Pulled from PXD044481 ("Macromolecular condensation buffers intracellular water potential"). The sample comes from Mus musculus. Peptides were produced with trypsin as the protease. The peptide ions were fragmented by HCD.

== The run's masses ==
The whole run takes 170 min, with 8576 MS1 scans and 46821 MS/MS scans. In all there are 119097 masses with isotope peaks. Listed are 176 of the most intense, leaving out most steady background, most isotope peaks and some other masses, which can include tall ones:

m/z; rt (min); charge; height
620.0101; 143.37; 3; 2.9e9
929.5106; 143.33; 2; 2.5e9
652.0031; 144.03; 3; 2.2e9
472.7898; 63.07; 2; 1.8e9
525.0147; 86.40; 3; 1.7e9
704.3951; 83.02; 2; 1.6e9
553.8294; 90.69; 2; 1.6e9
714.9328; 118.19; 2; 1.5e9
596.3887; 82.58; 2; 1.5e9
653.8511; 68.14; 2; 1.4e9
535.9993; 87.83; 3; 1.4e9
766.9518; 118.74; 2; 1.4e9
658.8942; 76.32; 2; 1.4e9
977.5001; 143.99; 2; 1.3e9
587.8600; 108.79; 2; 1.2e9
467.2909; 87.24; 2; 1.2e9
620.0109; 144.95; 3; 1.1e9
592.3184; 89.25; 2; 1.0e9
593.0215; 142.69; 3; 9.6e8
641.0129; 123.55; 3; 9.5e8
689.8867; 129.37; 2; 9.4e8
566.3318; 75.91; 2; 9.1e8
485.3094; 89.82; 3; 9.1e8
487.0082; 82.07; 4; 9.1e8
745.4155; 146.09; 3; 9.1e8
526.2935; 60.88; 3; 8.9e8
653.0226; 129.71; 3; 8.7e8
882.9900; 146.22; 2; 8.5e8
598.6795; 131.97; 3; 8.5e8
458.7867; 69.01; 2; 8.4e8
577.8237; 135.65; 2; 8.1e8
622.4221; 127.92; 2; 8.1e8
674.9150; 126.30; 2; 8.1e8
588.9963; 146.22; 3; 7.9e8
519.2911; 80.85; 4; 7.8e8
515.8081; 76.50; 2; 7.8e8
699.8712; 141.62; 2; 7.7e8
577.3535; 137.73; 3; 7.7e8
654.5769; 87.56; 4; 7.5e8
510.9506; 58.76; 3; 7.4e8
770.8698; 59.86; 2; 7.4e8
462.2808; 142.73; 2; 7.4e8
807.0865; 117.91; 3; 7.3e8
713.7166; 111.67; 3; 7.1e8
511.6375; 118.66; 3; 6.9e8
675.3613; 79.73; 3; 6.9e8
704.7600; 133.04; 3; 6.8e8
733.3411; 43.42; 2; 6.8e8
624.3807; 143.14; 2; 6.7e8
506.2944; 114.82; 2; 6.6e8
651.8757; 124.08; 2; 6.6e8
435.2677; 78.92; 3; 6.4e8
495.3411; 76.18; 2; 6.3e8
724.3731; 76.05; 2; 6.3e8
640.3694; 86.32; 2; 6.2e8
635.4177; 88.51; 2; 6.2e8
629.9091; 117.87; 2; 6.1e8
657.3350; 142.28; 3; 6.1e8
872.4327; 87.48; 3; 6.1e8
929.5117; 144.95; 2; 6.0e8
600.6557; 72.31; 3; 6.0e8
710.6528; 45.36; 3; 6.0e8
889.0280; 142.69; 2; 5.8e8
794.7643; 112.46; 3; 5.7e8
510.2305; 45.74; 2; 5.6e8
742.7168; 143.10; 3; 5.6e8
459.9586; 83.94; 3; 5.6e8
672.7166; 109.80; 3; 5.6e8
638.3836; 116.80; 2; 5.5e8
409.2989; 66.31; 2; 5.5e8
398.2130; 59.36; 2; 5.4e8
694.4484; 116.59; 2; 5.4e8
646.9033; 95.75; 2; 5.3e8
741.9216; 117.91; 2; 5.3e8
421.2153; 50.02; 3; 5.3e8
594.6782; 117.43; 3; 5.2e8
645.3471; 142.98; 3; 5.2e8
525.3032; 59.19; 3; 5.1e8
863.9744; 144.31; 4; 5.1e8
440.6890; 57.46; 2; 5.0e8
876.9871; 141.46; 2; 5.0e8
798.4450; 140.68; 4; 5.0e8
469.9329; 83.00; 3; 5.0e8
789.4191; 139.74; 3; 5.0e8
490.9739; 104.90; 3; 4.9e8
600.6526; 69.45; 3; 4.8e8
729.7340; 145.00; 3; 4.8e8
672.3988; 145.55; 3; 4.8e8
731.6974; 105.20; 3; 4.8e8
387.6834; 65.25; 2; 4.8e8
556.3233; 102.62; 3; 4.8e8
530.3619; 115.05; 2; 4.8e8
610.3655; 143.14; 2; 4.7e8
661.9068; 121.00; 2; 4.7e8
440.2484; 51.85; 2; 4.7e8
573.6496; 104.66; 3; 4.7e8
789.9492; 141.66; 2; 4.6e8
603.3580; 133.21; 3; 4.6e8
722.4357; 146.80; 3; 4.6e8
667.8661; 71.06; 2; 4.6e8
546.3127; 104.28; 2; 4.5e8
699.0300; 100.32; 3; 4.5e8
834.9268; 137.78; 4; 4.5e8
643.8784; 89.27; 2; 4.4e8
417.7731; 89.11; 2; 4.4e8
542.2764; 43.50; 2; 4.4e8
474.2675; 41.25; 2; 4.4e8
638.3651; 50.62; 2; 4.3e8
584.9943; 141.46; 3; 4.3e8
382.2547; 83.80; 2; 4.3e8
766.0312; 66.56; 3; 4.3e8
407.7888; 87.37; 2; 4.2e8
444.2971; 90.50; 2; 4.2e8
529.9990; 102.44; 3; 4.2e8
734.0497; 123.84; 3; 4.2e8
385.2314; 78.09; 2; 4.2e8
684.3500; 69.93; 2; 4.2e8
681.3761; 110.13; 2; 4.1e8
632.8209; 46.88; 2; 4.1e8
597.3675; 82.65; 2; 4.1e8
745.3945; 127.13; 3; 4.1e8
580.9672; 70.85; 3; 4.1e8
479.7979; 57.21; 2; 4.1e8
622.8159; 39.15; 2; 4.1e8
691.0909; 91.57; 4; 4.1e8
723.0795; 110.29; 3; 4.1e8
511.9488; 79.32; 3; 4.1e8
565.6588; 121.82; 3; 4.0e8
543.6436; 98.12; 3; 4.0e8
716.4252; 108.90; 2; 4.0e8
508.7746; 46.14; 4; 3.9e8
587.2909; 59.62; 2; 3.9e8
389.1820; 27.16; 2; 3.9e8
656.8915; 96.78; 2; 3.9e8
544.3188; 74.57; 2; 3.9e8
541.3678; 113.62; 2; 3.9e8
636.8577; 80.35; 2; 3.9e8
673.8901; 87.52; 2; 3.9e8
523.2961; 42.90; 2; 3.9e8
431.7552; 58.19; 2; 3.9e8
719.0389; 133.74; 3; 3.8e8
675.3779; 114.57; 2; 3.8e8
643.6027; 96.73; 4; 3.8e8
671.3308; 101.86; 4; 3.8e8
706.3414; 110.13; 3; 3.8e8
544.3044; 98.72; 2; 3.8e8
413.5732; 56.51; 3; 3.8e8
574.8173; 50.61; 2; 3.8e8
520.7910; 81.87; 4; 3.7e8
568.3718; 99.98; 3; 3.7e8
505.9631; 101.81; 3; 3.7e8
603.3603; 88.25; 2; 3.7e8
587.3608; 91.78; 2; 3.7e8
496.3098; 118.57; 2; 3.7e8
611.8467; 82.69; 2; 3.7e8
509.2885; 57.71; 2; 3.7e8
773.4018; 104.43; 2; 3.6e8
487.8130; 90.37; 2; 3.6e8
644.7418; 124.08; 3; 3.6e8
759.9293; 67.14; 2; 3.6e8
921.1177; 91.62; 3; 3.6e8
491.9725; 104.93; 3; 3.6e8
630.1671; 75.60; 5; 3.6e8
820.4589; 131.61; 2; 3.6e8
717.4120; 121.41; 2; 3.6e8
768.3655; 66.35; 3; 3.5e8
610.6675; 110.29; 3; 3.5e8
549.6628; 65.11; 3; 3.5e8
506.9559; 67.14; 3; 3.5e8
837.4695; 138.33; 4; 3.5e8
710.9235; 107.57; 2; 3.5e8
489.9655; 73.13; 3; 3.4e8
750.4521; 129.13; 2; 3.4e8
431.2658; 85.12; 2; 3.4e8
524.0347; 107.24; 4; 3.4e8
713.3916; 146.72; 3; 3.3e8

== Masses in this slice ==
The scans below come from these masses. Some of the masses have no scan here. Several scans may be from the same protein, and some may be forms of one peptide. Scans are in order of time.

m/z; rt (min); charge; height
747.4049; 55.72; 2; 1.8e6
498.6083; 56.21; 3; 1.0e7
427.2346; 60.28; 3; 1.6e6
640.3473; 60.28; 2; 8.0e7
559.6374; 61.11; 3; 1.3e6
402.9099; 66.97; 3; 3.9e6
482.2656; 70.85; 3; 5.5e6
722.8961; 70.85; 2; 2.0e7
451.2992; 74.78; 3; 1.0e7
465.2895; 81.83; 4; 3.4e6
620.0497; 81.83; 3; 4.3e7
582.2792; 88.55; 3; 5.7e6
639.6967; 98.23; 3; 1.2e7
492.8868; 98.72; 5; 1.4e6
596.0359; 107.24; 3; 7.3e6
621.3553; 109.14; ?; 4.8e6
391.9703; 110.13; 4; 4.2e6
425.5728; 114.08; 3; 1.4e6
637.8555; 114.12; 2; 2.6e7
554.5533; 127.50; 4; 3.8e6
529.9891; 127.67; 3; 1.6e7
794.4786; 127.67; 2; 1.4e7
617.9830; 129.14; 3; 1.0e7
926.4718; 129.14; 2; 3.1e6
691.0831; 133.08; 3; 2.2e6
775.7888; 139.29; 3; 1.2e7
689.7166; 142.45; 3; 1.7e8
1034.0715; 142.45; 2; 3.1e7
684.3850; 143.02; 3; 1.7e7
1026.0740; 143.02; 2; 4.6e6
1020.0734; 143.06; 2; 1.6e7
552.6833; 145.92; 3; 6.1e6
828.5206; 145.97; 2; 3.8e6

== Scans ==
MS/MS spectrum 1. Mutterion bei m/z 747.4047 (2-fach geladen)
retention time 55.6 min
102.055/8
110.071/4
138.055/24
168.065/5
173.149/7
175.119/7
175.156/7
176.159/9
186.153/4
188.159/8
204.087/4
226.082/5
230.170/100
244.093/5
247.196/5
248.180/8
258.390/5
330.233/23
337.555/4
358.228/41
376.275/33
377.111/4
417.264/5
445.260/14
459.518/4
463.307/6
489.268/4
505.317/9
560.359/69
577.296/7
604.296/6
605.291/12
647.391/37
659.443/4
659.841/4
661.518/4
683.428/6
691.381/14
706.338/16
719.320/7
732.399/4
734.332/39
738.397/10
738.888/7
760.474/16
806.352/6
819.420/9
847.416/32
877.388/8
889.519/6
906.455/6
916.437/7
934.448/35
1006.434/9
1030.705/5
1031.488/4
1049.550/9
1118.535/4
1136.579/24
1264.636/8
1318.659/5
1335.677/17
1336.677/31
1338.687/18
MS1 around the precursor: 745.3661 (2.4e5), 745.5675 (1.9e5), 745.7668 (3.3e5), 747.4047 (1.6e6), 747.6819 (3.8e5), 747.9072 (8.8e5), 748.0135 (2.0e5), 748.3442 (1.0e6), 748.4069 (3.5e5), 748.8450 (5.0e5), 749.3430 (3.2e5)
Candidate sequences: {"[TMT6plex]-QSC[Carbamidomethyl]ELSPSK[TMT6plex]": 0.99}
Annotated peaks: 102.055: imm. E; 230.170: intact tag; 330.233: a1; 358.228: b1; 376.275: y1; 377.111: internal SC[Carbamidomethyl]E; 417.264: a2; 445.260: b2; 463.307: y2; 560.359: y3; 577.296: a3; 605.291: b3; 647.391: y4; 706.338: a4; 734.332: b4; 738.397: parent-18^2+; 738.888: parent-17^2+; 760.474: y5; 819.420: a5; 847.416: b5; 889.519: y6; 906.455: a6; 916.437: b6-18; 934.448: b6; 1049.550: y7; 1118.535: b8; 1136.579: y8

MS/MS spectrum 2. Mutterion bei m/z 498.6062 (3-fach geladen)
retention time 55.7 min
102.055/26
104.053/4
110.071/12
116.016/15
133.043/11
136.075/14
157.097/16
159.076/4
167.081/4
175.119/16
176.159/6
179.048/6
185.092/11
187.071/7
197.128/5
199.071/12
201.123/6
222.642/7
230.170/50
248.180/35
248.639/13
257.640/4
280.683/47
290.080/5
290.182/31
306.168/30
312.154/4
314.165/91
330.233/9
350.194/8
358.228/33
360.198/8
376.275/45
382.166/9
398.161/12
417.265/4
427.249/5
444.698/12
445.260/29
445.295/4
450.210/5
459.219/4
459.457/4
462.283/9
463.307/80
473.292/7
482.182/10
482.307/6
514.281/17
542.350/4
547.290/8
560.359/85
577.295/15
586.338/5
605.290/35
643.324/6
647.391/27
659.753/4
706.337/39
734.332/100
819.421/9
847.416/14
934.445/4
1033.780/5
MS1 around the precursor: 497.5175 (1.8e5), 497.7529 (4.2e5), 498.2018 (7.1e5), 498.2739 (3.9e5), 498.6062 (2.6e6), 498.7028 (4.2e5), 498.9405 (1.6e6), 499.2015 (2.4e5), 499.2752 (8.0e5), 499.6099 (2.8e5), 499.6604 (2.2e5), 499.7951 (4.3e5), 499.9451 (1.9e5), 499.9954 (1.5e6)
Same neutral mass as scan 1, in a different charge state and at about the same time. Shared peaks include scan 1's b3, b4, b5, b6, y1, y2, y3 and y4.
Candidate sequences: {"[TMT6plex]-QSC[Carbamidomethyl]ELSPSK[TMT6plex]": 0.99}
Annotated peaks: 102.055: imm. E; 133.043: imm. C(cam); 157.097: internal SP-28; 167.081: internal SP-18; 185.092: internal SP; 201.123: internal LS; 230.170: intact tag; 280.683: y3^2+; 290.080: internal C[Carbamidomethyl]E; 330.233: a1; 358.228: b1; 376.275: y1; 417.265: a2; 427.249: b2-18; 445.260: b2; 445.295: y2-18; 463.307: y2; 542.350: y3-18; 560.359: y3; 577.295: a3; 605.290: b3; 647.391: y4; 706.337: a4; 734.332: b4; 819.421: a5; 847.416: b5; 934.445: b6

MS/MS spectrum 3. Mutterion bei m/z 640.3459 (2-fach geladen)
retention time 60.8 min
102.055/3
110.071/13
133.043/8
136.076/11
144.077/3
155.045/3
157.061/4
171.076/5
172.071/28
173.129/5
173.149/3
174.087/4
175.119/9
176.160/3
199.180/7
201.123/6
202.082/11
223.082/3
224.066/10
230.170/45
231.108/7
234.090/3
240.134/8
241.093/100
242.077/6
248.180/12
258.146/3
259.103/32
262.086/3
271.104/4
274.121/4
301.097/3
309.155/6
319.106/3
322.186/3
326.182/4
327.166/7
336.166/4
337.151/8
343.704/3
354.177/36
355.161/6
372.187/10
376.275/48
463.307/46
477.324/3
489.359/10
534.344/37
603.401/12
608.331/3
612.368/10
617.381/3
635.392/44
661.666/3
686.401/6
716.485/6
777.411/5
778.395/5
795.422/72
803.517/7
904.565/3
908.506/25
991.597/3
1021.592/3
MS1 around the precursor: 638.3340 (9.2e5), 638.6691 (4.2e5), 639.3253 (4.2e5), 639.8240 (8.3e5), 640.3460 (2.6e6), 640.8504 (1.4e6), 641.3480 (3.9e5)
Candidate sequences: {"NGSLIC[Carbamidomethyl]TASK[TMT6plex]": 0.99}
Annotated peaks: 133.043: imm. C(cam); 144.077: a2; 155.045: b2-17; 172.071: b2; 173.129: internal SL-28; 201.123: internal SL; 230.170: intact tag; 231.108: a3; 234.090: internal C[Carbamidomethyl]T-28; 240.134: internal GSL-18; 241.093: b3-18; 242.077: b3-17; 258.146: internal GSL; 259.103: b3; 262.086: internal C[Carbamidomethyl]T; 274.121: internal IC[Carbamidomethyl]; 354.177: b4-18; 355.161: b4-17; 372.187: b4; 376.275: y1; 463.307: y2; 534.344: y3; 617.381: y4-18; 635.392: y4; 777.411: y5-18; 778.395: y5-17; 795.422: y5; 908.506: y6; 1021.592: y7

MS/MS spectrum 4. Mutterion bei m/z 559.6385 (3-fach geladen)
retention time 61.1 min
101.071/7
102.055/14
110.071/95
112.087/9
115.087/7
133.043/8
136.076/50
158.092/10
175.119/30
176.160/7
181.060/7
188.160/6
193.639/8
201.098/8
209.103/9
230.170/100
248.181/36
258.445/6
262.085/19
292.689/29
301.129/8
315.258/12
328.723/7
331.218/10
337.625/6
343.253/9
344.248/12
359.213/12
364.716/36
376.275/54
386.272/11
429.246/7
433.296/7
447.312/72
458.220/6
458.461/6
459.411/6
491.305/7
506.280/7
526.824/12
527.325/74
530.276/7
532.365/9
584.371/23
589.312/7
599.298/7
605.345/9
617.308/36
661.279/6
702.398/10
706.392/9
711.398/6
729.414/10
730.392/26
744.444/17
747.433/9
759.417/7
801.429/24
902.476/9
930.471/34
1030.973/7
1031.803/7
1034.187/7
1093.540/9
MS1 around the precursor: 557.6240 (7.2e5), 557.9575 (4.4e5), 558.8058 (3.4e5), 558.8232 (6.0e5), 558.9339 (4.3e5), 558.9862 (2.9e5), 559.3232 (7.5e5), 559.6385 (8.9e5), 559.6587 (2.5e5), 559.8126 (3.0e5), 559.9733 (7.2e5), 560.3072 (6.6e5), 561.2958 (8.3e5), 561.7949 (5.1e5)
Candidate sequences: {"[TMT6plex]-EGGGSLAEYHAK[TMT6plex]": 0.99}
Annotated peaks: 102.055: imm. E; 110.071: imm. H; 136.076: imm. Y; 209.103: internal HA; 230.170: intact tag; 292.689: y3^2+; 301.129: internal YH; 331.218: a1; 359.213: b1; 376.275: y1; 447.312: y2; 530.276: b4; 584.371: y3; 589.312: a5; 599.298: b5-18; 617.308: b5; 702.398: a6; 730.392: b6; 747.433: y4; 801.429: b7; 902.476: a8; 930.471: b8; 1093.540: b9

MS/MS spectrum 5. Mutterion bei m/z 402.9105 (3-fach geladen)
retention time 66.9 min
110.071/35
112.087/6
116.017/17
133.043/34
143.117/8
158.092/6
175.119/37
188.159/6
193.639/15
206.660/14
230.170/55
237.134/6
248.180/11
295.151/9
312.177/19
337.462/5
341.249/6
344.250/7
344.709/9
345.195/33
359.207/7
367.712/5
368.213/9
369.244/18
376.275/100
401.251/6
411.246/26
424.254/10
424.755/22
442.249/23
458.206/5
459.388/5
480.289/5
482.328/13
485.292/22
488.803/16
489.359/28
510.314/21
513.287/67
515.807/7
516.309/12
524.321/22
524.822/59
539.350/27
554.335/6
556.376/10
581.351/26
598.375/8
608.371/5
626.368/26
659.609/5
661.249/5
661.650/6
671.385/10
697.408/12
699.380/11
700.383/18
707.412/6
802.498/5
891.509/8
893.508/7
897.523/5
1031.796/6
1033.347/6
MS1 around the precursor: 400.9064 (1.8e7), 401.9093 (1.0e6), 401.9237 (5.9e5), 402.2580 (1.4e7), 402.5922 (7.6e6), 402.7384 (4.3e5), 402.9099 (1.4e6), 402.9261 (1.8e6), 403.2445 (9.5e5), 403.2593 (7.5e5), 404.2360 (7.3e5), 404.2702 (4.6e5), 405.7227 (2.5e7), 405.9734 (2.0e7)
Candidate sequences: {"[TMT6plex]-DPALAVVHR": 0.99}
Annotated peaks: 110.071: imm. H; 112.087: imm. R-17; 158.092: y1-17; 175.119: y1; 230.170: intact tag; 295.151: y2-17; 312.177: y2; 345.195: b1; 411.246: y3; 442.249: b2; 485.292: a3; 510.314: y4; 513.287: b3; 581.351: y5; 598.375: a4; 626.368: b4; 697.408: b5

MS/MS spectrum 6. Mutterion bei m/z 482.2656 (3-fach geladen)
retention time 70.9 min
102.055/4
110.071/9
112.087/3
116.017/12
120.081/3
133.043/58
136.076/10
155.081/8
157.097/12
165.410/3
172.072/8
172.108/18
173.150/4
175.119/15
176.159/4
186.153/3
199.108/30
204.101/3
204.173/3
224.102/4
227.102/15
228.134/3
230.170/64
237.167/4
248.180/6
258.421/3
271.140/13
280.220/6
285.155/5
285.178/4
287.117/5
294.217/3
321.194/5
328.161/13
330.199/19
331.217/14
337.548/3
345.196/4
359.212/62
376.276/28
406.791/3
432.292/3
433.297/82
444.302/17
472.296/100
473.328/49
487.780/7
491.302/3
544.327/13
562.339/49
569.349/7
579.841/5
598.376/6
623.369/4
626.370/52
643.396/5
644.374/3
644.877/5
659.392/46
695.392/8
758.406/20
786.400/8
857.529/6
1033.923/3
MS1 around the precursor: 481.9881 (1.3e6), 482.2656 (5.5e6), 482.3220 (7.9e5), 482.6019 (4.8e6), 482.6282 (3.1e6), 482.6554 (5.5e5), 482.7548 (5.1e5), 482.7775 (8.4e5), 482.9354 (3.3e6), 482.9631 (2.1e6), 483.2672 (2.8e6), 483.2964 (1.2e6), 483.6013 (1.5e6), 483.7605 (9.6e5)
Candidate sequences: {"[TMT6plex]-ELPGC[Carbamidomethyl]PEGK[TMT6plex]": 0.99}
Annotated peaks: 102.055: imm. E; 133.043: imm. C(cam); 155.081: internal PG; 199.108: internal PE-28; 227.102: internal PE; 230.170: intact tag; 321.194: y4-18^2+; 330.199: y4^2+; 331.217: a1; 359.212: b1; 376.276: y1; 433.297: y2; 444.302: a2; 472.296: b2; 544.327: y3-18; 562.339: y3; 569.349: b3; 598.376: a4; 626.370: b4; 659.392: y4; 758.406: a5; 786.400: b5

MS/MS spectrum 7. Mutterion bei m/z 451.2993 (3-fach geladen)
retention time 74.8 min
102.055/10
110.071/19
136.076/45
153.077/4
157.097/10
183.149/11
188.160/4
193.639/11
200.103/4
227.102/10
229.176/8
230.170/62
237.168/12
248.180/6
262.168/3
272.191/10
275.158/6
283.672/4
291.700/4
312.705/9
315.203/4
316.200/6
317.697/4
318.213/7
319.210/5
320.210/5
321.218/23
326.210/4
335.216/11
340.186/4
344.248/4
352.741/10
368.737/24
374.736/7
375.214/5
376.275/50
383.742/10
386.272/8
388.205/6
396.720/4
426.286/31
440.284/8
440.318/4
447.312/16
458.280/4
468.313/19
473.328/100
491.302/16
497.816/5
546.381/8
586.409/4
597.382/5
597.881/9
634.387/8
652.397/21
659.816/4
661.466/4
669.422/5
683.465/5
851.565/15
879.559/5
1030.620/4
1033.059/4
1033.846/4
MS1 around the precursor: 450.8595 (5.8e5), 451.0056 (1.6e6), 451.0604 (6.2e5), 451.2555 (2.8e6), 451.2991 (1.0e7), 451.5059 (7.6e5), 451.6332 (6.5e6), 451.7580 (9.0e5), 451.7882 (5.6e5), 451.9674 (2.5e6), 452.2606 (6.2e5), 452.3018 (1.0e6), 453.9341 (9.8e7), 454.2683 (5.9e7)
Candidate sequences: {"[TMT6plex]-RVPSPLPK[TMT6plex]": 0.99}
Annotated peaks: 193.639: b1^2+; 230.170: intact tag; 237.168: y2^2+; 291.700: b3^2+; 326.210: b4-18^2+; 335.216: b4^2+; 374.736: b5-18^2+; 376.275: y1; 383.742: b5^2+; 386.272: b1; 440.284: b6^2+; 468.313: b2-17; 473.328: y2; 586.409: y3; 652.397: b4-17; 669.422: b4; 683.465: y4; 851.565: a6; 879.559: b6

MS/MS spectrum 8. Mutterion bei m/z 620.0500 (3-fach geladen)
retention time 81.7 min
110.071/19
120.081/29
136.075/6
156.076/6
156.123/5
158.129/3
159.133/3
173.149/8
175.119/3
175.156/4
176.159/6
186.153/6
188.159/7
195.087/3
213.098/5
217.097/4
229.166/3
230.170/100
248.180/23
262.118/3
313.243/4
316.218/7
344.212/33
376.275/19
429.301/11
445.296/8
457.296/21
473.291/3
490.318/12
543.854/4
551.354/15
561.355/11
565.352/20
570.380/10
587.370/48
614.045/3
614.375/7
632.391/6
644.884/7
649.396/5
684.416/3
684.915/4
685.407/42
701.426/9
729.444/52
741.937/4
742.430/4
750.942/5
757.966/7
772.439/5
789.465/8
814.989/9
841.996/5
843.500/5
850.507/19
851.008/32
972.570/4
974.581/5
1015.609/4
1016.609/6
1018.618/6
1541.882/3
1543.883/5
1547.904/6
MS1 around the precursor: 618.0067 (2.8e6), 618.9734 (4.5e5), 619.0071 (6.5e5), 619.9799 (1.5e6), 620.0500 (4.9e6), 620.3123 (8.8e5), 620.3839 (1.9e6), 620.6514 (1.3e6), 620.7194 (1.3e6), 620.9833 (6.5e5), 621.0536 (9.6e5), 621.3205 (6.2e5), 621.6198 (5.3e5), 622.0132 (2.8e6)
Candidate sequences: {"[TMT6plex]-NILDSK[TMT6plex]PAANK[TMT6plex]": 0.99}
Annotated peaks: 230.170: intact tag; 316.218: a1; 344.212: b1; 376.275: y1; 429.301: a2; 445.296: internal SK[TMT6plex]; 457.296: b2; 473.291: y2-17; 490.318: y2; 543.854: y6^2+; 561.355: y3; 565.352: b6^2+; 570.380: b3; 587.370: y7^2+; 614.045: parent-18^3+; 614.375: parent-17^3+; 632.391: y4; 644.884: y8^2+; 649.396: b8^2+; 684.915: b9^2+; 685.407: b4; 701.426: y9^2+; 729.444: y5; 741.937: b10^2+; 757.966: y10^2+; 772.439: b5

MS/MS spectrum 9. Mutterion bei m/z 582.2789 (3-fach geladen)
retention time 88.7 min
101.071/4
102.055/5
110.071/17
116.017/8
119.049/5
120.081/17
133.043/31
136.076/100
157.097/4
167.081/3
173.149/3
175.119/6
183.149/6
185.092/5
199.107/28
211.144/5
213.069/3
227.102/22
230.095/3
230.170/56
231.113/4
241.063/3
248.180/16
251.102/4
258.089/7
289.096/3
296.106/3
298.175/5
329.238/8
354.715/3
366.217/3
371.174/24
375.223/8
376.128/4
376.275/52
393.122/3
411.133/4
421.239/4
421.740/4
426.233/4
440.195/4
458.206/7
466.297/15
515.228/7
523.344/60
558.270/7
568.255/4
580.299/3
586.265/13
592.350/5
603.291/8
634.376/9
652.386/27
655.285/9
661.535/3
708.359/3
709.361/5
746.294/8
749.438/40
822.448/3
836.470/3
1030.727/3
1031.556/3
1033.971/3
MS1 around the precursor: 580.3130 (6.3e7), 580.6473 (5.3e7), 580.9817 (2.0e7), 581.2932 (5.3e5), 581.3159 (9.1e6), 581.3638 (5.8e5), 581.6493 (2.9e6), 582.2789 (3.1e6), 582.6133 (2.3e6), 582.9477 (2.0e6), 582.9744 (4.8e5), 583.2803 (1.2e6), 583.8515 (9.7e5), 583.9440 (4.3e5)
Candidate sequences: {"C[Carbamidomethyl]PLSGAC[Carbamidomethyl]YSPEFK[TMT6plex]": 0.99}
Annotated peaks: 102.055: imm. E; 120.081: imm. F; 133.043: a1; 136.076: imm. Y; 157.097: internal SP-28; 167.081: internal SP-18; 183.149: internal PL-28; 185.092: internal SP; 199.107: internal PE-28; 211.144: internal PL; 227.102: internal PE; 230.095: a2; 230.170: intact tag; 251.102: internal YS; 258.089: b2; 289.096: internal GAC[Carbamidomethyl]; 298.175: internal PLS; 366.217: y4-18^2+; 371.174: b3; 375.223: y4^2+; 376.128: internal SGAC[Carbamidomethyl]; 376.275: y1; 393.122: internal C[Carbamidomethyl]YS-18; 411.133: internal C[Carbamidomethyl]YS; 426.233: internal PLSGA; 440.195: b4-18; 458.206: b4; 515.228: b5; 523.344: y2; 558.270: a6; 568.255: b6-18; 586.265: b6; 634.376: y3-18; 652.386: y3; 746.294: b7; 749.438: y4; 836.470: y5

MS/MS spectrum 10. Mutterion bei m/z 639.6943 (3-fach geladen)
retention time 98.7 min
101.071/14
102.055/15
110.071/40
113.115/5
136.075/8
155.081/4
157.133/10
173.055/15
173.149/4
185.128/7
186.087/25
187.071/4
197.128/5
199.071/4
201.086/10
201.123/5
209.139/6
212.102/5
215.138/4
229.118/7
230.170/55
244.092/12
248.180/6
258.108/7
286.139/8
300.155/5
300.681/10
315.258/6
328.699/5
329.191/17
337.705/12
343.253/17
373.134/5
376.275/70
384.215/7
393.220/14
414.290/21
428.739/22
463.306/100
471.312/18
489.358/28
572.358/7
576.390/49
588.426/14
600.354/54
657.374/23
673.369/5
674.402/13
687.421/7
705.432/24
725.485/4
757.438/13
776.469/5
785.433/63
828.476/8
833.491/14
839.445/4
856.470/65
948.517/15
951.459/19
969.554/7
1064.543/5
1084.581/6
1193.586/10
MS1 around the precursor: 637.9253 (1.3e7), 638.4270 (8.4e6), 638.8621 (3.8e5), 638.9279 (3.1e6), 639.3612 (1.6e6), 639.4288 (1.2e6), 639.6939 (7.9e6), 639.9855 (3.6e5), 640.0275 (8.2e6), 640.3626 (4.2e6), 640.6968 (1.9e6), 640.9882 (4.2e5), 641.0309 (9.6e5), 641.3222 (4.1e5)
Candidate sequences: {"[TMT6plex]-LAGEGQAIDGAELSK[TMT6plex]": 0.99}
Annotated peaks: 101.071: imm. Q; 102.055: imm. E; 157.133: internal AI-28; 173.055: internal DG; 185.128: internal AI; 186.087: internal GQ; 187.071: internal GE; 201.086: internal AE; 201.123: internal LS; 229.118: internal ID; 230.170: intact tag; 244.092: internal GEG; 258.108: internal AGE; 286.139: internal IDG; 300.155: internal AID; 315.258: a1; 343.253: b1; 373.134: internal DGAE; 376.275: y1; 414.290: b2; 463.306: y2; 471.312: b3; 572.358: a4; 576.390: y3; 600.354: b4; 657.374: b5; 687.421: y4-18; 705.432: y4; 757.438: a6; 776.469: y5; 785.433: b6; 828.476: a7; 833.491: y6; 839.445: b7-17; 856.470: b7; 948.517: y7; 969.554: b8; 1084.581: b9

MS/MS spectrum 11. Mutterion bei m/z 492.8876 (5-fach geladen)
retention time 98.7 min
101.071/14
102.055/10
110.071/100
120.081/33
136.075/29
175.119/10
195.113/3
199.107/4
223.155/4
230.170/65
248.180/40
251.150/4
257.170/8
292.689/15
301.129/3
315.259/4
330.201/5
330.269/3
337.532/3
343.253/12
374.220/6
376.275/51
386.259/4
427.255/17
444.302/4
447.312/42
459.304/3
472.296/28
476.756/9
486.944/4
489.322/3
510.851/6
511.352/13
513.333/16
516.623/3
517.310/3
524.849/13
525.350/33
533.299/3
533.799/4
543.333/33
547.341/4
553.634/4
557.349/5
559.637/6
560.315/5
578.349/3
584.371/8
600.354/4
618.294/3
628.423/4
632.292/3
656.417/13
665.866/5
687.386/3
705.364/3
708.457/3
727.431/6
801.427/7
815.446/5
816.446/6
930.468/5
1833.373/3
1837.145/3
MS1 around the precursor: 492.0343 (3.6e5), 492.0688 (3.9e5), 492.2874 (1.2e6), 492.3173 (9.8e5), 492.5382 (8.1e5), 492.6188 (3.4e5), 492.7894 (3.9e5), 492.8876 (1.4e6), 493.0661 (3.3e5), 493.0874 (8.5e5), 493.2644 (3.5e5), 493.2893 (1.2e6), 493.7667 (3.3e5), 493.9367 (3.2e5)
Relative to scan 4, the neutral mass is about 783.51 Da heavier. Shared peaks include scan 4's y1, y2, y3 and y3^2+.
Candidate sequences: {"[TMT6plex]-LEALK[TMT6plex]EGGGSLAEYHAK[TMT6plex]": 0.99}
Annotated peaks: 102.055: imm. E; 110.071: imm. H; 136.075: imm. Y; 230.170: intact tag; 292.689: y3^2+; 301.129: internal YH; 315.259: a1; 343.253: b1; 374.220: y4^2+; 376.275: y1; 444.302: a2; 447.312: y2; 472.296: b2; 543.333: b3; 584.371: y3; 628.423: a4; 656.417: b4

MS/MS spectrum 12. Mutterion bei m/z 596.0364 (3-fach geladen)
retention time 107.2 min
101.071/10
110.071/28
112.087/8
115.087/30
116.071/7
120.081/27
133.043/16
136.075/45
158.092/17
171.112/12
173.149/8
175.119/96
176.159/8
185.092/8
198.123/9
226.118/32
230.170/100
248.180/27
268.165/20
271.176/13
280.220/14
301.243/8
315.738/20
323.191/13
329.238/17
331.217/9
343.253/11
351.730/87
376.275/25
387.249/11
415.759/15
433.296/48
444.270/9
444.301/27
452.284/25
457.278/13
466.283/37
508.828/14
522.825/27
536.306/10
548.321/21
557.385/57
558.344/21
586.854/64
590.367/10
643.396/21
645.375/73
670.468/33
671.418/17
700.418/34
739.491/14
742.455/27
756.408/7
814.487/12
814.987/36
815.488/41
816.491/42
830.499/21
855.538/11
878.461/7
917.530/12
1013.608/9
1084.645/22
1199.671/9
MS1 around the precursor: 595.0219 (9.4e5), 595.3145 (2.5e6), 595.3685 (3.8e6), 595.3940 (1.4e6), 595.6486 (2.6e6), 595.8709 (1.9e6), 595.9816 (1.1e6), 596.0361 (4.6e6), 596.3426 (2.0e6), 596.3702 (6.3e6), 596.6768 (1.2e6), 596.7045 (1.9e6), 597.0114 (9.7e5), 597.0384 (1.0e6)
Candidate sequences: {"[TMT6plex]-K[TMT6plex]DAGTIAGLNVLR": 0.99}
Annotated peaks: 112.087: imm. R-17; 158.092: y1-17; 175.119: y1; 230.170: intact tag; 271.176: y2-17; 351.730: b2^2+; 387.249: b3^2+; 415.759: b4^2+; 457.278: b5-18^2+; 466.283: b5^2+; 522.825: b6^2+; 558.344: b7^2+; 586.854: b8^2+; 643.396: b9^2+; 671.418: y6; 700.418: b10^2+; 742.455: y7; 855.538: y8; 1013.608: y10; 1084.645: y11; 1199.671: y12

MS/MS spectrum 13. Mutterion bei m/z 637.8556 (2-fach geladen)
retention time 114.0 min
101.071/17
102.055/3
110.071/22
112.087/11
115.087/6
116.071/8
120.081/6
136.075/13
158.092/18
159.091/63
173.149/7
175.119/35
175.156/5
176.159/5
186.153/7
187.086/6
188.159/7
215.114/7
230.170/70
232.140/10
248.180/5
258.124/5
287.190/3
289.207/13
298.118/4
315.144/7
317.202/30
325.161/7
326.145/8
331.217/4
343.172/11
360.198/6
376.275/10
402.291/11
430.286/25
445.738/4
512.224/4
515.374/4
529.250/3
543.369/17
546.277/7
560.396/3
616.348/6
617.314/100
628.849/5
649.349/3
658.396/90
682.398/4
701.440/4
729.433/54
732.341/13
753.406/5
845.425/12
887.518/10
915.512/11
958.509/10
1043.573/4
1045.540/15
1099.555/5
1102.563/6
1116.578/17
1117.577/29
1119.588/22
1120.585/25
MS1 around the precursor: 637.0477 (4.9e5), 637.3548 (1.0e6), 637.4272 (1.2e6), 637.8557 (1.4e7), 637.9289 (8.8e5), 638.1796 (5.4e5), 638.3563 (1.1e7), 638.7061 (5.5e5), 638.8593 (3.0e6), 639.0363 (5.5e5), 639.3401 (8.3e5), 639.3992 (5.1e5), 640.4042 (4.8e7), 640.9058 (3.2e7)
Candidate sequences: {"[TMT6plex]-SLLDAWQGR": 0.99}
Annotated peaks: 101.071: imm. Q; 112.087: imm. R-17; 158.092: y1-17; 159.091: imm. W; 175.119: y1; 215.114: y2-17; 230.170: intact tag; 232.140: y2; 258.124: internal AW; 289.207: a1; 315.144: internal WQ; 317.202: b1; 343.172: y3-17; 360.198: y3; 402.291: a2; 430.286: b2; 515.374: a3; 529.250: y4-17; 543.369: b3; 546.277: y4; 617.314: y5; 628.849: parent-18^2+; 658.396: b4; 701.440: a5; 729.433: b5; 732.341: y6; 845.425: y7; 887.518: a6; 915.512: b6; 958.509: y8; 1043.573: b7

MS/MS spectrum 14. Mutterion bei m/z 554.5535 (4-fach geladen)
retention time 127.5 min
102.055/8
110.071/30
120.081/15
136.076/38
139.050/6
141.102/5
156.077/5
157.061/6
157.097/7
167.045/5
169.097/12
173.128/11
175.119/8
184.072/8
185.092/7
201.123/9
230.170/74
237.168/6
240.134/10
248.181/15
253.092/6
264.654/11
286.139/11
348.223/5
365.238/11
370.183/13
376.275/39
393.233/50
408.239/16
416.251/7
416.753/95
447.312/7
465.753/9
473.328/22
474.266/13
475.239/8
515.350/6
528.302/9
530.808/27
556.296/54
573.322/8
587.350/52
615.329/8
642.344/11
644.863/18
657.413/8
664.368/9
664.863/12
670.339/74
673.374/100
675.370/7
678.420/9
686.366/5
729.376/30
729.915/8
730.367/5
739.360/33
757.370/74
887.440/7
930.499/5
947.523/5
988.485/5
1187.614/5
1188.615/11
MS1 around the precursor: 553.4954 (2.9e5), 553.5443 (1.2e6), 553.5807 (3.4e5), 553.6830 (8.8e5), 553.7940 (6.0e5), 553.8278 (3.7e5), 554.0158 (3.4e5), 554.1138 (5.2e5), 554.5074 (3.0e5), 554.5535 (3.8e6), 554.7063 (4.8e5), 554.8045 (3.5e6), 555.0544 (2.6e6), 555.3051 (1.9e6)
Candidate sequences: {"[TMT6plex]-YYNSIGDIIDHYRK[TMT6plex]": 0.99}
Annotated peaks: 110.071: imm. H; 136.076: imm. Y; 173.128: internal SI-28; 201.123: internal SI; 230.170: intact tag; 253.092: internal DH; 286.139: internal IGD; 348.223: y3^2+; 365.238: a1; 376.275: y1; 393.233: b1; 408.239: y4-17^2+; 416.753: y4^2+; 465.753: y5-17^2+; 474.266: y5^2+; 515.350: y2-17; 528.302: a2; 530.808: y6^2+; 556.296: b2; 587.350: y7^2+; 642.344: a3; 644.863: y8^2+; 664.368: y9-18^2+; 664.863: y9-17^2+; 670.339: b3; 673.374: y9^2+; 729.376: a4; 729.915: y10^2+; 739.360: b4-18; 757.370: b4; 930.499: y5-17; 947.523: y5

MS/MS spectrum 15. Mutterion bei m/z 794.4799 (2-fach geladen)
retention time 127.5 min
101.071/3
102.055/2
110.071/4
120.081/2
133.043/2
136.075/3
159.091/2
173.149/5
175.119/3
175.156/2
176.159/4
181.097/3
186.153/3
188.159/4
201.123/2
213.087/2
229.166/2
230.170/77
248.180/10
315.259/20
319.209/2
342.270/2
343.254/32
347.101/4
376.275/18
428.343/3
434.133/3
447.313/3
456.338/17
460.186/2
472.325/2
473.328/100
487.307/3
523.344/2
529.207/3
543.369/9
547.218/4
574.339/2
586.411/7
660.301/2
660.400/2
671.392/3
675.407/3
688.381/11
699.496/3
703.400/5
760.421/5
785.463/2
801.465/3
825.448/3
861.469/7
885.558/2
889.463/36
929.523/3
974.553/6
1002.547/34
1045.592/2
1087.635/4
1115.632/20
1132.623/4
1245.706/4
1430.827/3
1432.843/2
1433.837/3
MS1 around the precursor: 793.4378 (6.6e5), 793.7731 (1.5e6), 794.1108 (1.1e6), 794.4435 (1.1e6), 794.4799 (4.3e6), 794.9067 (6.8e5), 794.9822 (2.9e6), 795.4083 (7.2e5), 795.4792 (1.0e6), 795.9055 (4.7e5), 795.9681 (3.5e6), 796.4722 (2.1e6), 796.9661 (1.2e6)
Candidate sequences: {"[TMT6plex]-ILSC[Carbamidomethyl]GELIPK[TMT6plex]": 0.99}
Annotated peaks: 102.055: imm. E; 133.043: imm. C(cam); 201.123: internal LS; 230.170: intact tag; 315.259: a1; 343.254: b1; 347.101: internal C[Carbamidomethyl]GE; 376.275: y1; 428.343: a2; 434.133: internal SC[Carbamidomethyl]GE; 456.338: b2; 460.186: internal C[Carbamidomethyl]GEL; 473.328: y2; 543.369: b3; 586.411: y3; 675.407: a4; 699.496: y4; 703.400: b4; 760.421: b5; 861.469: a6; 885.558: y6; 889.463: b6; 974.553: a7; 1002.547: b7; 1045.592: y7; 1087.635: a8; 1115.632: b8; 1132.623: y8; 1245.706: y9

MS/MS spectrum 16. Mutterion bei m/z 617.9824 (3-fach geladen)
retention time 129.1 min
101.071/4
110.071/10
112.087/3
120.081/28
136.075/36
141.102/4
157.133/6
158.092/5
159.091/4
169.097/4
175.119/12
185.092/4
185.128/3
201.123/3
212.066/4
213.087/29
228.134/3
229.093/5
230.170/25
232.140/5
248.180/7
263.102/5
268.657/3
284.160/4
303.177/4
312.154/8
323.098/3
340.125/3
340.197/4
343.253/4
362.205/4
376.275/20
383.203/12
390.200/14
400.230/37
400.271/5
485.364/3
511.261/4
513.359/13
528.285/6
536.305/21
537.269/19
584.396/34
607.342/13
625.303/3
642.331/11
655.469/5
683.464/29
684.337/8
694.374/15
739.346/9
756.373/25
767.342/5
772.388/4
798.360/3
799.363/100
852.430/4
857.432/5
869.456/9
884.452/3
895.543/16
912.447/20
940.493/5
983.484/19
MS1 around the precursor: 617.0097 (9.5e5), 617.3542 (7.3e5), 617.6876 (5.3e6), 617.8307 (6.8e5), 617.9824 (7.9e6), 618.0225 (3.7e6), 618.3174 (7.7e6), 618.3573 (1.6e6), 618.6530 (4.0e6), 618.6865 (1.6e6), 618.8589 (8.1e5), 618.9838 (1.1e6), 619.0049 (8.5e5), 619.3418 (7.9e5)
Candidate sequences: {"[TMT6plex]-C[Carbamidomethyl]FFDIAINNQPAGR": 0.99}
Annotated peaks: 101.071: imm. Q; 112.087: imm. R-17; 120.081: imm. F; 141.102: internal PA-28; 157.133: internal IA-28; 158.092: y1-17; 169.097: internal PA; 175.119: y1; 185.128: internal IA; 228.134: internal IN; 229.093: internal NN; 230.170: intact tag; 232.140: y2; 263.102: internal FD; 303.177: y3; 362.205: a1; 383.203: y4-17; 390.200: b1; 400.230: y4; 511.261: y5-17; 528.285: y5; 537.269: b2; 625.303: y6-17; 642.331: y6; 684.337: b3; 739.346: y7-17; 756.373: y7; 799.363: b4; 852.430: y8-17; 869.456: y8; 884.452: a5; 912.447: b5; 940.493: y9; 983.484: b6

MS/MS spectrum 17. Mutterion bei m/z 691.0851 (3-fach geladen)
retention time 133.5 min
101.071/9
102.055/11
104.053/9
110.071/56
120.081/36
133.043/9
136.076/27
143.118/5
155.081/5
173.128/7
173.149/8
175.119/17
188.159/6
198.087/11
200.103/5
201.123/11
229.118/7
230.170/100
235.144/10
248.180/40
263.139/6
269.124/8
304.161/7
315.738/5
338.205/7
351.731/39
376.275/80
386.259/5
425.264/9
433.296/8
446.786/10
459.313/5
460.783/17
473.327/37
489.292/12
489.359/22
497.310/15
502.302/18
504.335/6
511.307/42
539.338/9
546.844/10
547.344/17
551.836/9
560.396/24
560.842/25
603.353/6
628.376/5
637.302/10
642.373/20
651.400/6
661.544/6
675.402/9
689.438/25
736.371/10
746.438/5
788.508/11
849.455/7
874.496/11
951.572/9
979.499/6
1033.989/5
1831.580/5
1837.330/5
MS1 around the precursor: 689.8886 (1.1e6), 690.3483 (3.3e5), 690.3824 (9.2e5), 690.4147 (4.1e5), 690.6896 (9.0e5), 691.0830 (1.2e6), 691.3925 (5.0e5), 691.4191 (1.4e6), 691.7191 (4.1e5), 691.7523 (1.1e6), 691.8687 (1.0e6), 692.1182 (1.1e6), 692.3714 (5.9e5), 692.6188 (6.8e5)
Candidate sequences: {"[TMT6plex]-K[TMT6plex]DFATVYVEAIK[TMT6plex]": 0.99}
Annotated peaks: 102.055: imm. E; 120.081: imm. F; 136.076: imm. Y; 173.128: internal TV-28; 201.123: internal TV; 229.118: internal VE; 230.170: intact tag; 235.144: internal VY-28; 263.139: internal VY; 351.731: b2^2+; 376.275: y1; 425.264: b3^2+; 460.783: b4^2+; 489.359: y2; 502.302: b5-18^2+; 511.307: b5^2+; 551.836: b6-18^2+; 560.396: y3; 560.842: b6^2+; 603.353: y9-17^2+; 642.373: b7^2+; 689.438: y4; 788.508: y5; 951.572: y6

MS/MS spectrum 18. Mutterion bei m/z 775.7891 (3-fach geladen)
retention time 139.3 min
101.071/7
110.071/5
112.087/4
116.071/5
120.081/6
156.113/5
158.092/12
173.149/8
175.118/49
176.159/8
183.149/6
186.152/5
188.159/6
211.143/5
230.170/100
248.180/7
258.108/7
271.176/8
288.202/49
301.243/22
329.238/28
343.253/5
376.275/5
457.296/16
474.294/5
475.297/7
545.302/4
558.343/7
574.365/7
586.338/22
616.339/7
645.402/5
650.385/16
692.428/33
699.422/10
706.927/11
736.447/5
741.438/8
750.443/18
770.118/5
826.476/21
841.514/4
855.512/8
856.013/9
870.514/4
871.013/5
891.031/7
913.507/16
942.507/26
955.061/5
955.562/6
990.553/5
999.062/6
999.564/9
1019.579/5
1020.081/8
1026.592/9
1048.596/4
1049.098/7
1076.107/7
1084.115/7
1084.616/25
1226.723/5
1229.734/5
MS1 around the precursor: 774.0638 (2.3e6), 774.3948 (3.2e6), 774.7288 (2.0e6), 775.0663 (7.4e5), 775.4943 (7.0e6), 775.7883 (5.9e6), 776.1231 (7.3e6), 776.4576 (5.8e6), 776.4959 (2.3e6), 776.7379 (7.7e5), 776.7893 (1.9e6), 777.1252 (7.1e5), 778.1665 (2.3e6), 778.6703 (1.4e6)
Candidate sequences: {"[TMT6plex]-VQELQDK[TMT6plex]LSPLAQELR": 0.99}
Annotated peaks: 101.071: imm. Q; 112.087: imm. R-17; 158.092: y1-17; 175.118: y1; 183.149: internal PL-28; 211.143: internal PL; 230.170: intact tag; 258.108: internal QE; 271.176: y2-17; 288.202: y2; 301.243: a1; 329.238: b1; 457.296: b2; 545.302: y4; 558.343: a3; 586.338: b3; 616.339: y5; 650.385: b7^2+; 692.428: y10^2+; 699.422: b4; 706.927: b8^2+; 741.438: b9-18^2+; 750.443: b9^2+; 770.118: parent-17^3+; 826.476: y7; 855.512: b11^2+; 856.013: b11^2+ 13C; 870.514: y13^2+; 871.013: y13^2+ 13C; 891.031: b12^2+; 913.507: y8; 942.507: b6; 955.061: b13^2+; 955.562: b13^2+ 13C; 990.553: y15-17^2+; 999.062: y15^2+; 999.564: y15^2+ 13C; 1019.579: b14^2+; 1020.081: b14^2+ 13C; 1026.592: y9

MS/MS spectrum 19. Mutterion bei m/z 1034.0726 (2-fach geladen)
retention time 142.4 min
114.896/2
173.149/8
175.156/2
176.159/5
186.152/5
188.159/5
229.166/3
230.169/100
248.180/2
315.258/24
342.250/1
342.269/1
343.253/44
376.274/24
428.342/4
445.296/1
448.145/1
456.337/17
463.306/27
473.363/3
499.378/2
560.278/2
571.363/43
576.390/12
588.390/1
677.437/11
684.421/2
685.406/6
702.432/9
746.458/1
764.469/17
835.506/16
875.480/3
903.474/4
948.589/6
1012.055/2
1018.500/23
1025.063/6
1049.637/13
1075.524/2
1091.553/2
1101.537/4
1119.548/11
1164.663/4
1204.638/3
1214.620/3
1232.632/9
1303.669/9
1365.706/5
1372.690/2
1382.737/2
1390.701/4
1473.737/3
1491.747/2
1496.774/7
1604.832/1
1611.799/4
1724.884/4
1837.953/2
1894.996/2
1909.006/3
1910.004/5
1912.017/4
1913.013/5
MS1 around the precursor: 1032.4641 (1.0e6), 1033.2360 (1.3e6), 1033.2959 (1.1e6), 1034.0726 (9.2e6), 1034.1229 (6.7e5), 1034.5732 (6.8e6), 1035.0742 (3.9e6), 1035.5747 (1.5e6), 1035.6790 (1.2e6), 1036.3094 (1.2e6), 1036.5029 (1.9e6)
Candidate sequences: {"[TMT6plex]-LLDNW[Dioxidation]DTLASTLSK[TMT6plex]": 0.90}
Annotated peaks: 230.169: intact tag; 315.258: a1; 343.253: b1; 376.274: y1; 428.342: a2; 445.296: y2-18; 448.145: internal DNW[Dioxidation]; 456.337: b2; 463.306: y2; 571.363: b3; 576.390: y3; 677.437: y4; 685.406: b4; 746.458: y5-18; 764.469: y5; 835.506: y6; 875.480: a5; 903.474: b5; 948.589: y7; 1018.500: b6; 1025.063: parent-18^2+; 1049.637: y8; 1091.553: a7; 1101.537: b7-18; 1119.548: b7; 1164.663: y9; 1204.638: a8; 1214.620: b8-18; 1232.632: b8; 1303.669: b9; 1365.706: y10-17; 1372.690: b10-18; 1382.737: y10; 1390.701: b10; 1473.737: b11-18; 1491.747: b11; 1496.774: y11; 1604.832: b12; 1611.799: y12; 1724.884: y13

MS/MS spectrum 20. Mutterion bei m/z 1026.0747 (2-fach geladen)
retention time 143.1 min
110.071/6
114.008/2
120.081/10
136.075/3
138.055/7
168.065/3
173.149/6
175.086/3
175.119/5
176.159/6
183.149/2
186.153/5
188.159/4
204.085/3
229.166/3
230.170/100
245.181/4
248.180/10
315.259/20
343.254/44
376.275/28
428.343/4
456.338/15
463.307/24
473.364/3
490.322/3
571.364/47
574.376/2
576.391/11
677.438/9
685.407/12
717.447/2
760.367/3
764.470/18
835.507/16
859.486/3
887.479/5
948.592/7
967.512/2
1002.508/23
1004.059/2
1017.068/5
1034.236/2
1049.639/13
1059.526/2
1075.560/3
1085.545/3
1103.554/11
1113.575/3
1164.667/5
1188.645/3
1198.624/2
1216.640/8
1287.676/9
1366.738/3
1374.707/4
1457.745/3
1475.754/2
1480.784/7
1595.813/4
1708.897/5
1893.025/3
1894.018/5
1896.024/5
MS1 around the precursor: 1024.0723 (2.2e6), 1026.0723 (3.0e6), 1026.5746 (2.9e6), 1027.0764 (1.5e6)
Against scan 19, the neutral mass is about 16.00 Da lighter. The peaks in common include that scan's y2, y3, y4, y5, y6, y7, y8 and y9. Shifted by that mass: scan 19's b5 to 887.479, b6 to 1002.508, b7 to 1103.554, b8 to 1216.640, b9 to 1287.676.
Candidate sequences: {"[TMT6plex]-LLDNW[Oxidation]DTLASTLSK[TMT6plex]": 0.90}
Annotated peaks: 230.170: intact tag; 315.259: a1; 343.254: b1; 376.275: y1; 428.343: a2; 456.338: b2; 463.307: y2; 571.364: b3; 576.391: y3; 677.438: y4; 685.407: b4; 764.470: y5; 835.507: y6; 859.486: a5; 887.479: b5; 948.592: y7; 1002.508: b6; 1017.068: parent-18^2+; 1049.639: y8; 1075.560: a7; 1085.545: b7-18; 1103.554: b7; 1164.667: y9; 1188.645: a8; 1198.624: b8-18; 1216.640: b8; 1287.676: b9; 1366.738: y10; 1374.707: b10; 1457.745: b11-18; 1475.754: b11; 1480.784: y11; 1595.813: y12; 1708.897: y13

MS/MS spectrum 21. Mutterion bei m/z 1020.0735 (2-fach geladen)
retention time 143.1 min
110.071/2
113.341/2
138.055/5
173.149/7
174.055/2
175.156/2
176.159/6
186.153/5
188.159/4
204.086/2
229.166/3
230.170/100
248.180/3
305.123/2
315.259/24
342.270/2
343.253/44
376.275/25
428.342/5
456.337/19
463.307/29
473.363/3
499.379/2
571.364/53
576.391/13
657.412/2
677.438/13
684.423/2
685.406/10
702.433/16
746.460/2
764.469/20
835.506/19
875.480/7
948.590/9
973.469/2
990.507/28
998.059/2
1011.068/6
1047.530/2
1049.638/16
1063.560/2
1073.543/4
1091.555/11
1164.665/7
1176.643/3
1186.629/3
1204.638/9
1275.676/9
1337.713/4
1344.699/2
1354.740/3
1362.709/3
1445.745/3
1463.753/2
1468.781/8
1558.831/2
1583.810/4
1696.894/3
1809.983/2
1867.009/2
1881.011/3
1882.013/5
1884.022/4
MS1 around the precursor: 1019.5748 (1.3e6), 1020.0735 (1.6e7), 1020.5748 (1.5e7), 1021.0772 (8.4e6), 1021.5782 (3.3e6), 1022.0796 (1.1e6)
Relative to scan 20, the neutral mass is about 12.00 Da lighter. The peaks in common include scan 20's y2, y3, y4, y5, y6, y7, y8 and y9. Moved by the same mass: that scan's b5 to 875.480, b6 to 990.507, b7 to 1091.555, b8 to 1204.638, b9 to 1275.676.
Candidate sequences: {"[TMT6plex]-LLDNW[Trp->Kynurenin]DTLASTLSK[TMT6plex]": 0.90}
Annotated peaks: 230.170: intact tag; 305.123: internal NW[Trp->Kynurenin]; 315.259: a1; 343.253: b1; 376.275: y1; 428.342: a2; 456.337: b2; 463.307: y2; 571.364: b3; 576.391: y3; 657.412: a4; 677.438: y4; 685.406: b4; 746.460: y5-18; 764.469: y5; 835.506: y6; 875.480: b5; 948.590: y7; 990.507: b6; 1011.068: parent-18^2+; 1049.638: y8; 1063.560: a7; 1073.543: b7-18; 1091.555: b7; 1164.665: y9; 1176.643: a8; 1186.629: b8-18; 1204.638: b8; 1275.676: b9; 1337.713: y10-17; 1344.699: b10-18; 1354.740: y10; 1362.709: b10; 1445.745: b11-18; 1463.753: b11; 1468.781: y11; 1558.831: b12-18; 1583.810: y12; 1696.894: y13

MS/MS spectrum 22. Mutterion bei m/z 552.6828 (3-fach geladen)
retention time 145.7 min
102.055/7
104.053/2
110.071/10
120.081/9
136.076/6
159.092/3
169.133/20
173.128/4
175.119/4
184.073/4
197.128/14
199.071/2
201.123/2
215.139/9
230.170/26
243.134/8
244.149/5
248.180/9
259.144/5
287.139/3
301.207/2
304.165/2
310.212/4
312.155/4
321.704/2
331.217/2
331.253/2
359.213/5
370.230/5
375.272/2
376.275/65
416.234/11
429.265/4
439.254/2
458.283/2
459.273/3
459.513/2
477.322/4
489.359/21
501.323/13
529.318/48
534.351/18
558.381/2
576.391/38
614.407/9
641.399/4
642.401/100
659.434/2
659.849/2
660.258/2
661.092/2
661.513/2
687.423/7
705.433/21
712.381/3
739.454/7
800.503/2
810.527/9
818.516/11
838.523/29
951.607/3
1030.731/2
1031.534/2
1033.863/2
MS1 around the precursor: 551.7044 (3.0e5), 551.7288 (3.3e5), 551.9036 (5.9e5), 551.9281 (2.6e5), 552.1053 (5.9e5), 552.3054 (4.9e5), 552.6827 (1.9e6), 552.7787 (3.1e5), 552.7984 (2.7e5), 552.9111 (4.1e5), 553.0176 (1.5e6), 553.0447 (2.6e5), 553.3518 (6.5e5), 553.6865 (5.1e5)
Candidate sequences: {"[TMT6plex]-Q[Deamidated]GLLPVLESLK[TMT6plex]": 0.99}
Annotated peaks: 102.055: imm. E; 169.133: internal PV-28; 173.128: internal SL-28; 197.128: internal PV; 201.123: internal SL; 215.139: internal LE-28; 230.170: intact tag; 243.134: internal LE; 310.212: internal LPV; 331.217: a1; 359.213: b1; 376.275: y1; 416.234: b2; 439.254: internal PVLE; 489.359: y2; 501.323: a3; 529.318: b3; 558.381: y3-18; 576.391: y3; 614.407: a4; 642.401: b4; 687.423: y4-18; 705.433: y4; 739.454: b5; 800.503: y5-18; 810.527: a6; 818.516: y5; 838.523: b6; 951.607: b7

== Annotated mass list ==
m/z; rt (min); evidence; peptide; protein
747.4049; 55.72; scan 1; [TMT6plex]-QSC[Carbamidomethyl]ELSPSK[TMT6plex]; Rasa1
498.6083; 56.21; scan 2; [TMT6plex]-QSC[Carbamidomethyl]ELSPSK[TMT6plex]; Rasa1
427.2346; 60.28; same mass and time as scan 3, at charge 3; NGSLIC[Carbamidomethyl]TASK[TMT6plex]; Coro1c
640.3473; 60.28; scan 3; NGSLIC[Carbamidomethyl]TASK[TMT6plex]; Coro1c
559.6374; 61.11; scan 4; [TMT6plex]-EGGGSLAEYHAK[TMT6plex]; APOA1 of Bos taurus, a contaminant
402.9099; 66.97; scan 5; [TMT6plex]-DPALAVVHR; Smoc1
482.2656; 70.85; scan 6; [TMT6plex]-ELPGC[Carbamidomethyl]PEGK[TMT6plex]; Smoc1
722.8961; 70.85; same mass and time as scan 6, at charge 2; [TMT6plex]-ELPGC[Carbamidomethyl]PEGK[TMT6plex]; Smoc1
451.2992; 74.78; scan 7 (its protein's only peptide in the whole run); [TMT6plex]-RVPSPLPK[TMT6plex]; Ubac1 (rests on one peptide)
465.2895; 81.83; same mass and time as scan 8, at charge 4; [TMT6plex]-NILDSK[TMT6plex]PAANK[TMT6plex]; Coro1c
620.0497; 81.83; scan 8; [TMT6plex]-NILDSK[TMT6plex]PAANK[TMT6plex]; Coro1c
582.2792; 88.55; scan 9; C[Carbamidomethyl]PLSGAC[Carbamidomethyl]YSPEFK[TMT6plex]; Copa
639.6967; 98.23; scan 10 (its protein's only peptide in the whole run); [TMT6plex]-LAGEGQAIDGAELSK[TMT6plex]; Wdr37 (rests on one peptide)
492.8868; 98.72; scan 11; [TMT6plex]-LEALK[TMT6plex]EGGGSLAEYHAK[TMT6plex]; APOA1 of Bos taurus, a contaminant
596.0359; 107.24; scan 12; [TMT6plex]-K[TMT6plex]DAGTIAGLNVLR; Hspa8
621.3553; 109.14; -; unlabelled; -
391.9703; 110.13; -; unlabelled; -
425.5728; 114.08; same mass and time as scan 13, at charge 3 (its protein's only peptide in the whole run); [TMT6plex]-SLLDAWQGR; Myd88 (rests on one peptide)
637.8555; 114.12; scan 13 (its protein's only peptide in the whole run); [TMT6plex]-SLLDAWQGR; Myd88 (rests on one peptide)
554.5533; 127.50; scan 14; [TMT6plex]-YYNSIGDIIDHYRK[TMT6plex]; Rasa1
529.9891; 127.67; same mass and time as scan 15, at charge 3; [TMT6plex]-ILSC[Carbamidomethyl]GELIPK[TMT6plex]; Ppig
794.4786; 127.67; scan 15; [TMT6plex]-ILSC[Carbamidomethyl]GELIPK[TMT6plex]; Ppig
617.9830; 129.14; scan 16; [TMT6plex]-C[Carbamidomethyl]FFDIAINNQPAGR; Ppig
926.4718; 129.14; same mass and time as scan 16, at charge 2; [TMT6plex]-C[Carbamidomethyl]FFDIAINNQPAGR; Ppig
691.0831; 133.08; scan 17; [TMT6plex]-K[TMT6plex]DFATVYVEAIK[TMT6plex]; APOA1 of Bos taurus, a contaminant
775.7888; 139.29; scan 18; [TMT6plex]-VQELQDK[TMT6plex]LSPLAQELR; APOA1 of Bos taurus, a contaminant
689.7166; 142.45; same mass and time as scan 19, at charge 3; [TMT6plex]-LLDNW[Dioxidation]DTLASTLSK[TMT6plex]; APOA1 of Bos taurus, a contaminant
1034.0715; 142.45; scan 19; [TMT6plex]-LLDNW[Dioxidation]DTLASTLSK[TMT6plex]; APOA1 of Bos taurus, a contaminant
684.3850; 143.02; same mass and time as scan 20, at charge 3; [TMT6plex]-LLDNW[Oxidation]DTLASTLSK[TMT6plex]; APOA1 of Bos taurus, a contaminant
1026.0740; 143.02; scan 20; [TMT6plex]-LLDNW[Oxidation]DTLASTLSK[TMT6plex]; APOA1 of Bos taurus, a contaminant
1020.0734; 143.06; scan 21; [TMT6plex]-LLDNW[Trp->Kynurenin]DTLASTLSK[TMT6plex]; APOA1 of Bos taurus, a contaminant
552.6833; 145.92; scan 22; [TMT6plex]-Q[Deamidated]GLLPVLESLK[TMT6plex]; APOA1 of Bos taurus, a contaminant
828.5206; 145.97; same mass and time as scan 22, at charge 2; [TMT6plex]-Q[Deamidated]GLLPVLESLK[TMT6plex]; APOA1 of Bos taurus, a contaminant

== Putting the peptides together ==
- Scans 1, 2 and 14: 2 peptides of Ras GTPase-activating protein 1 (Rasa1, E9PYG6). These scans cover residues 406-419 and 817-825 of its 1038 residues.
- Scans 3 and 8: 2 peptides of Coronin-1C (Coro1c, Q9WUM4). These scans cover residues 185-194 and 408-418 of its 474 residues.
- Scans 4, 11, 17, 18, 19, 20, 21 and 22: 6 peptides of Apolipoprotein A-I (APOA1, P15497, Bos taurus), a common contaminant. These scans cover residues 35-46, 69-82, 157-172, 201-217 and 238-248 of its 265 residues.
- Scans 5 and 6: 2 peptides of SPARC-related modular calcium-binding protein 1 (Smoc1, Q8BLY1). These scans cover residues 75-83 and 321-329 of its 463 residues.
- Scans 15 and 16: 2 peptides of Peptidyl-prolyl cis-trans isomerase G (Ppig, A2AR02). These scans cover residues 10-23 and 171-180 of its 752 residues.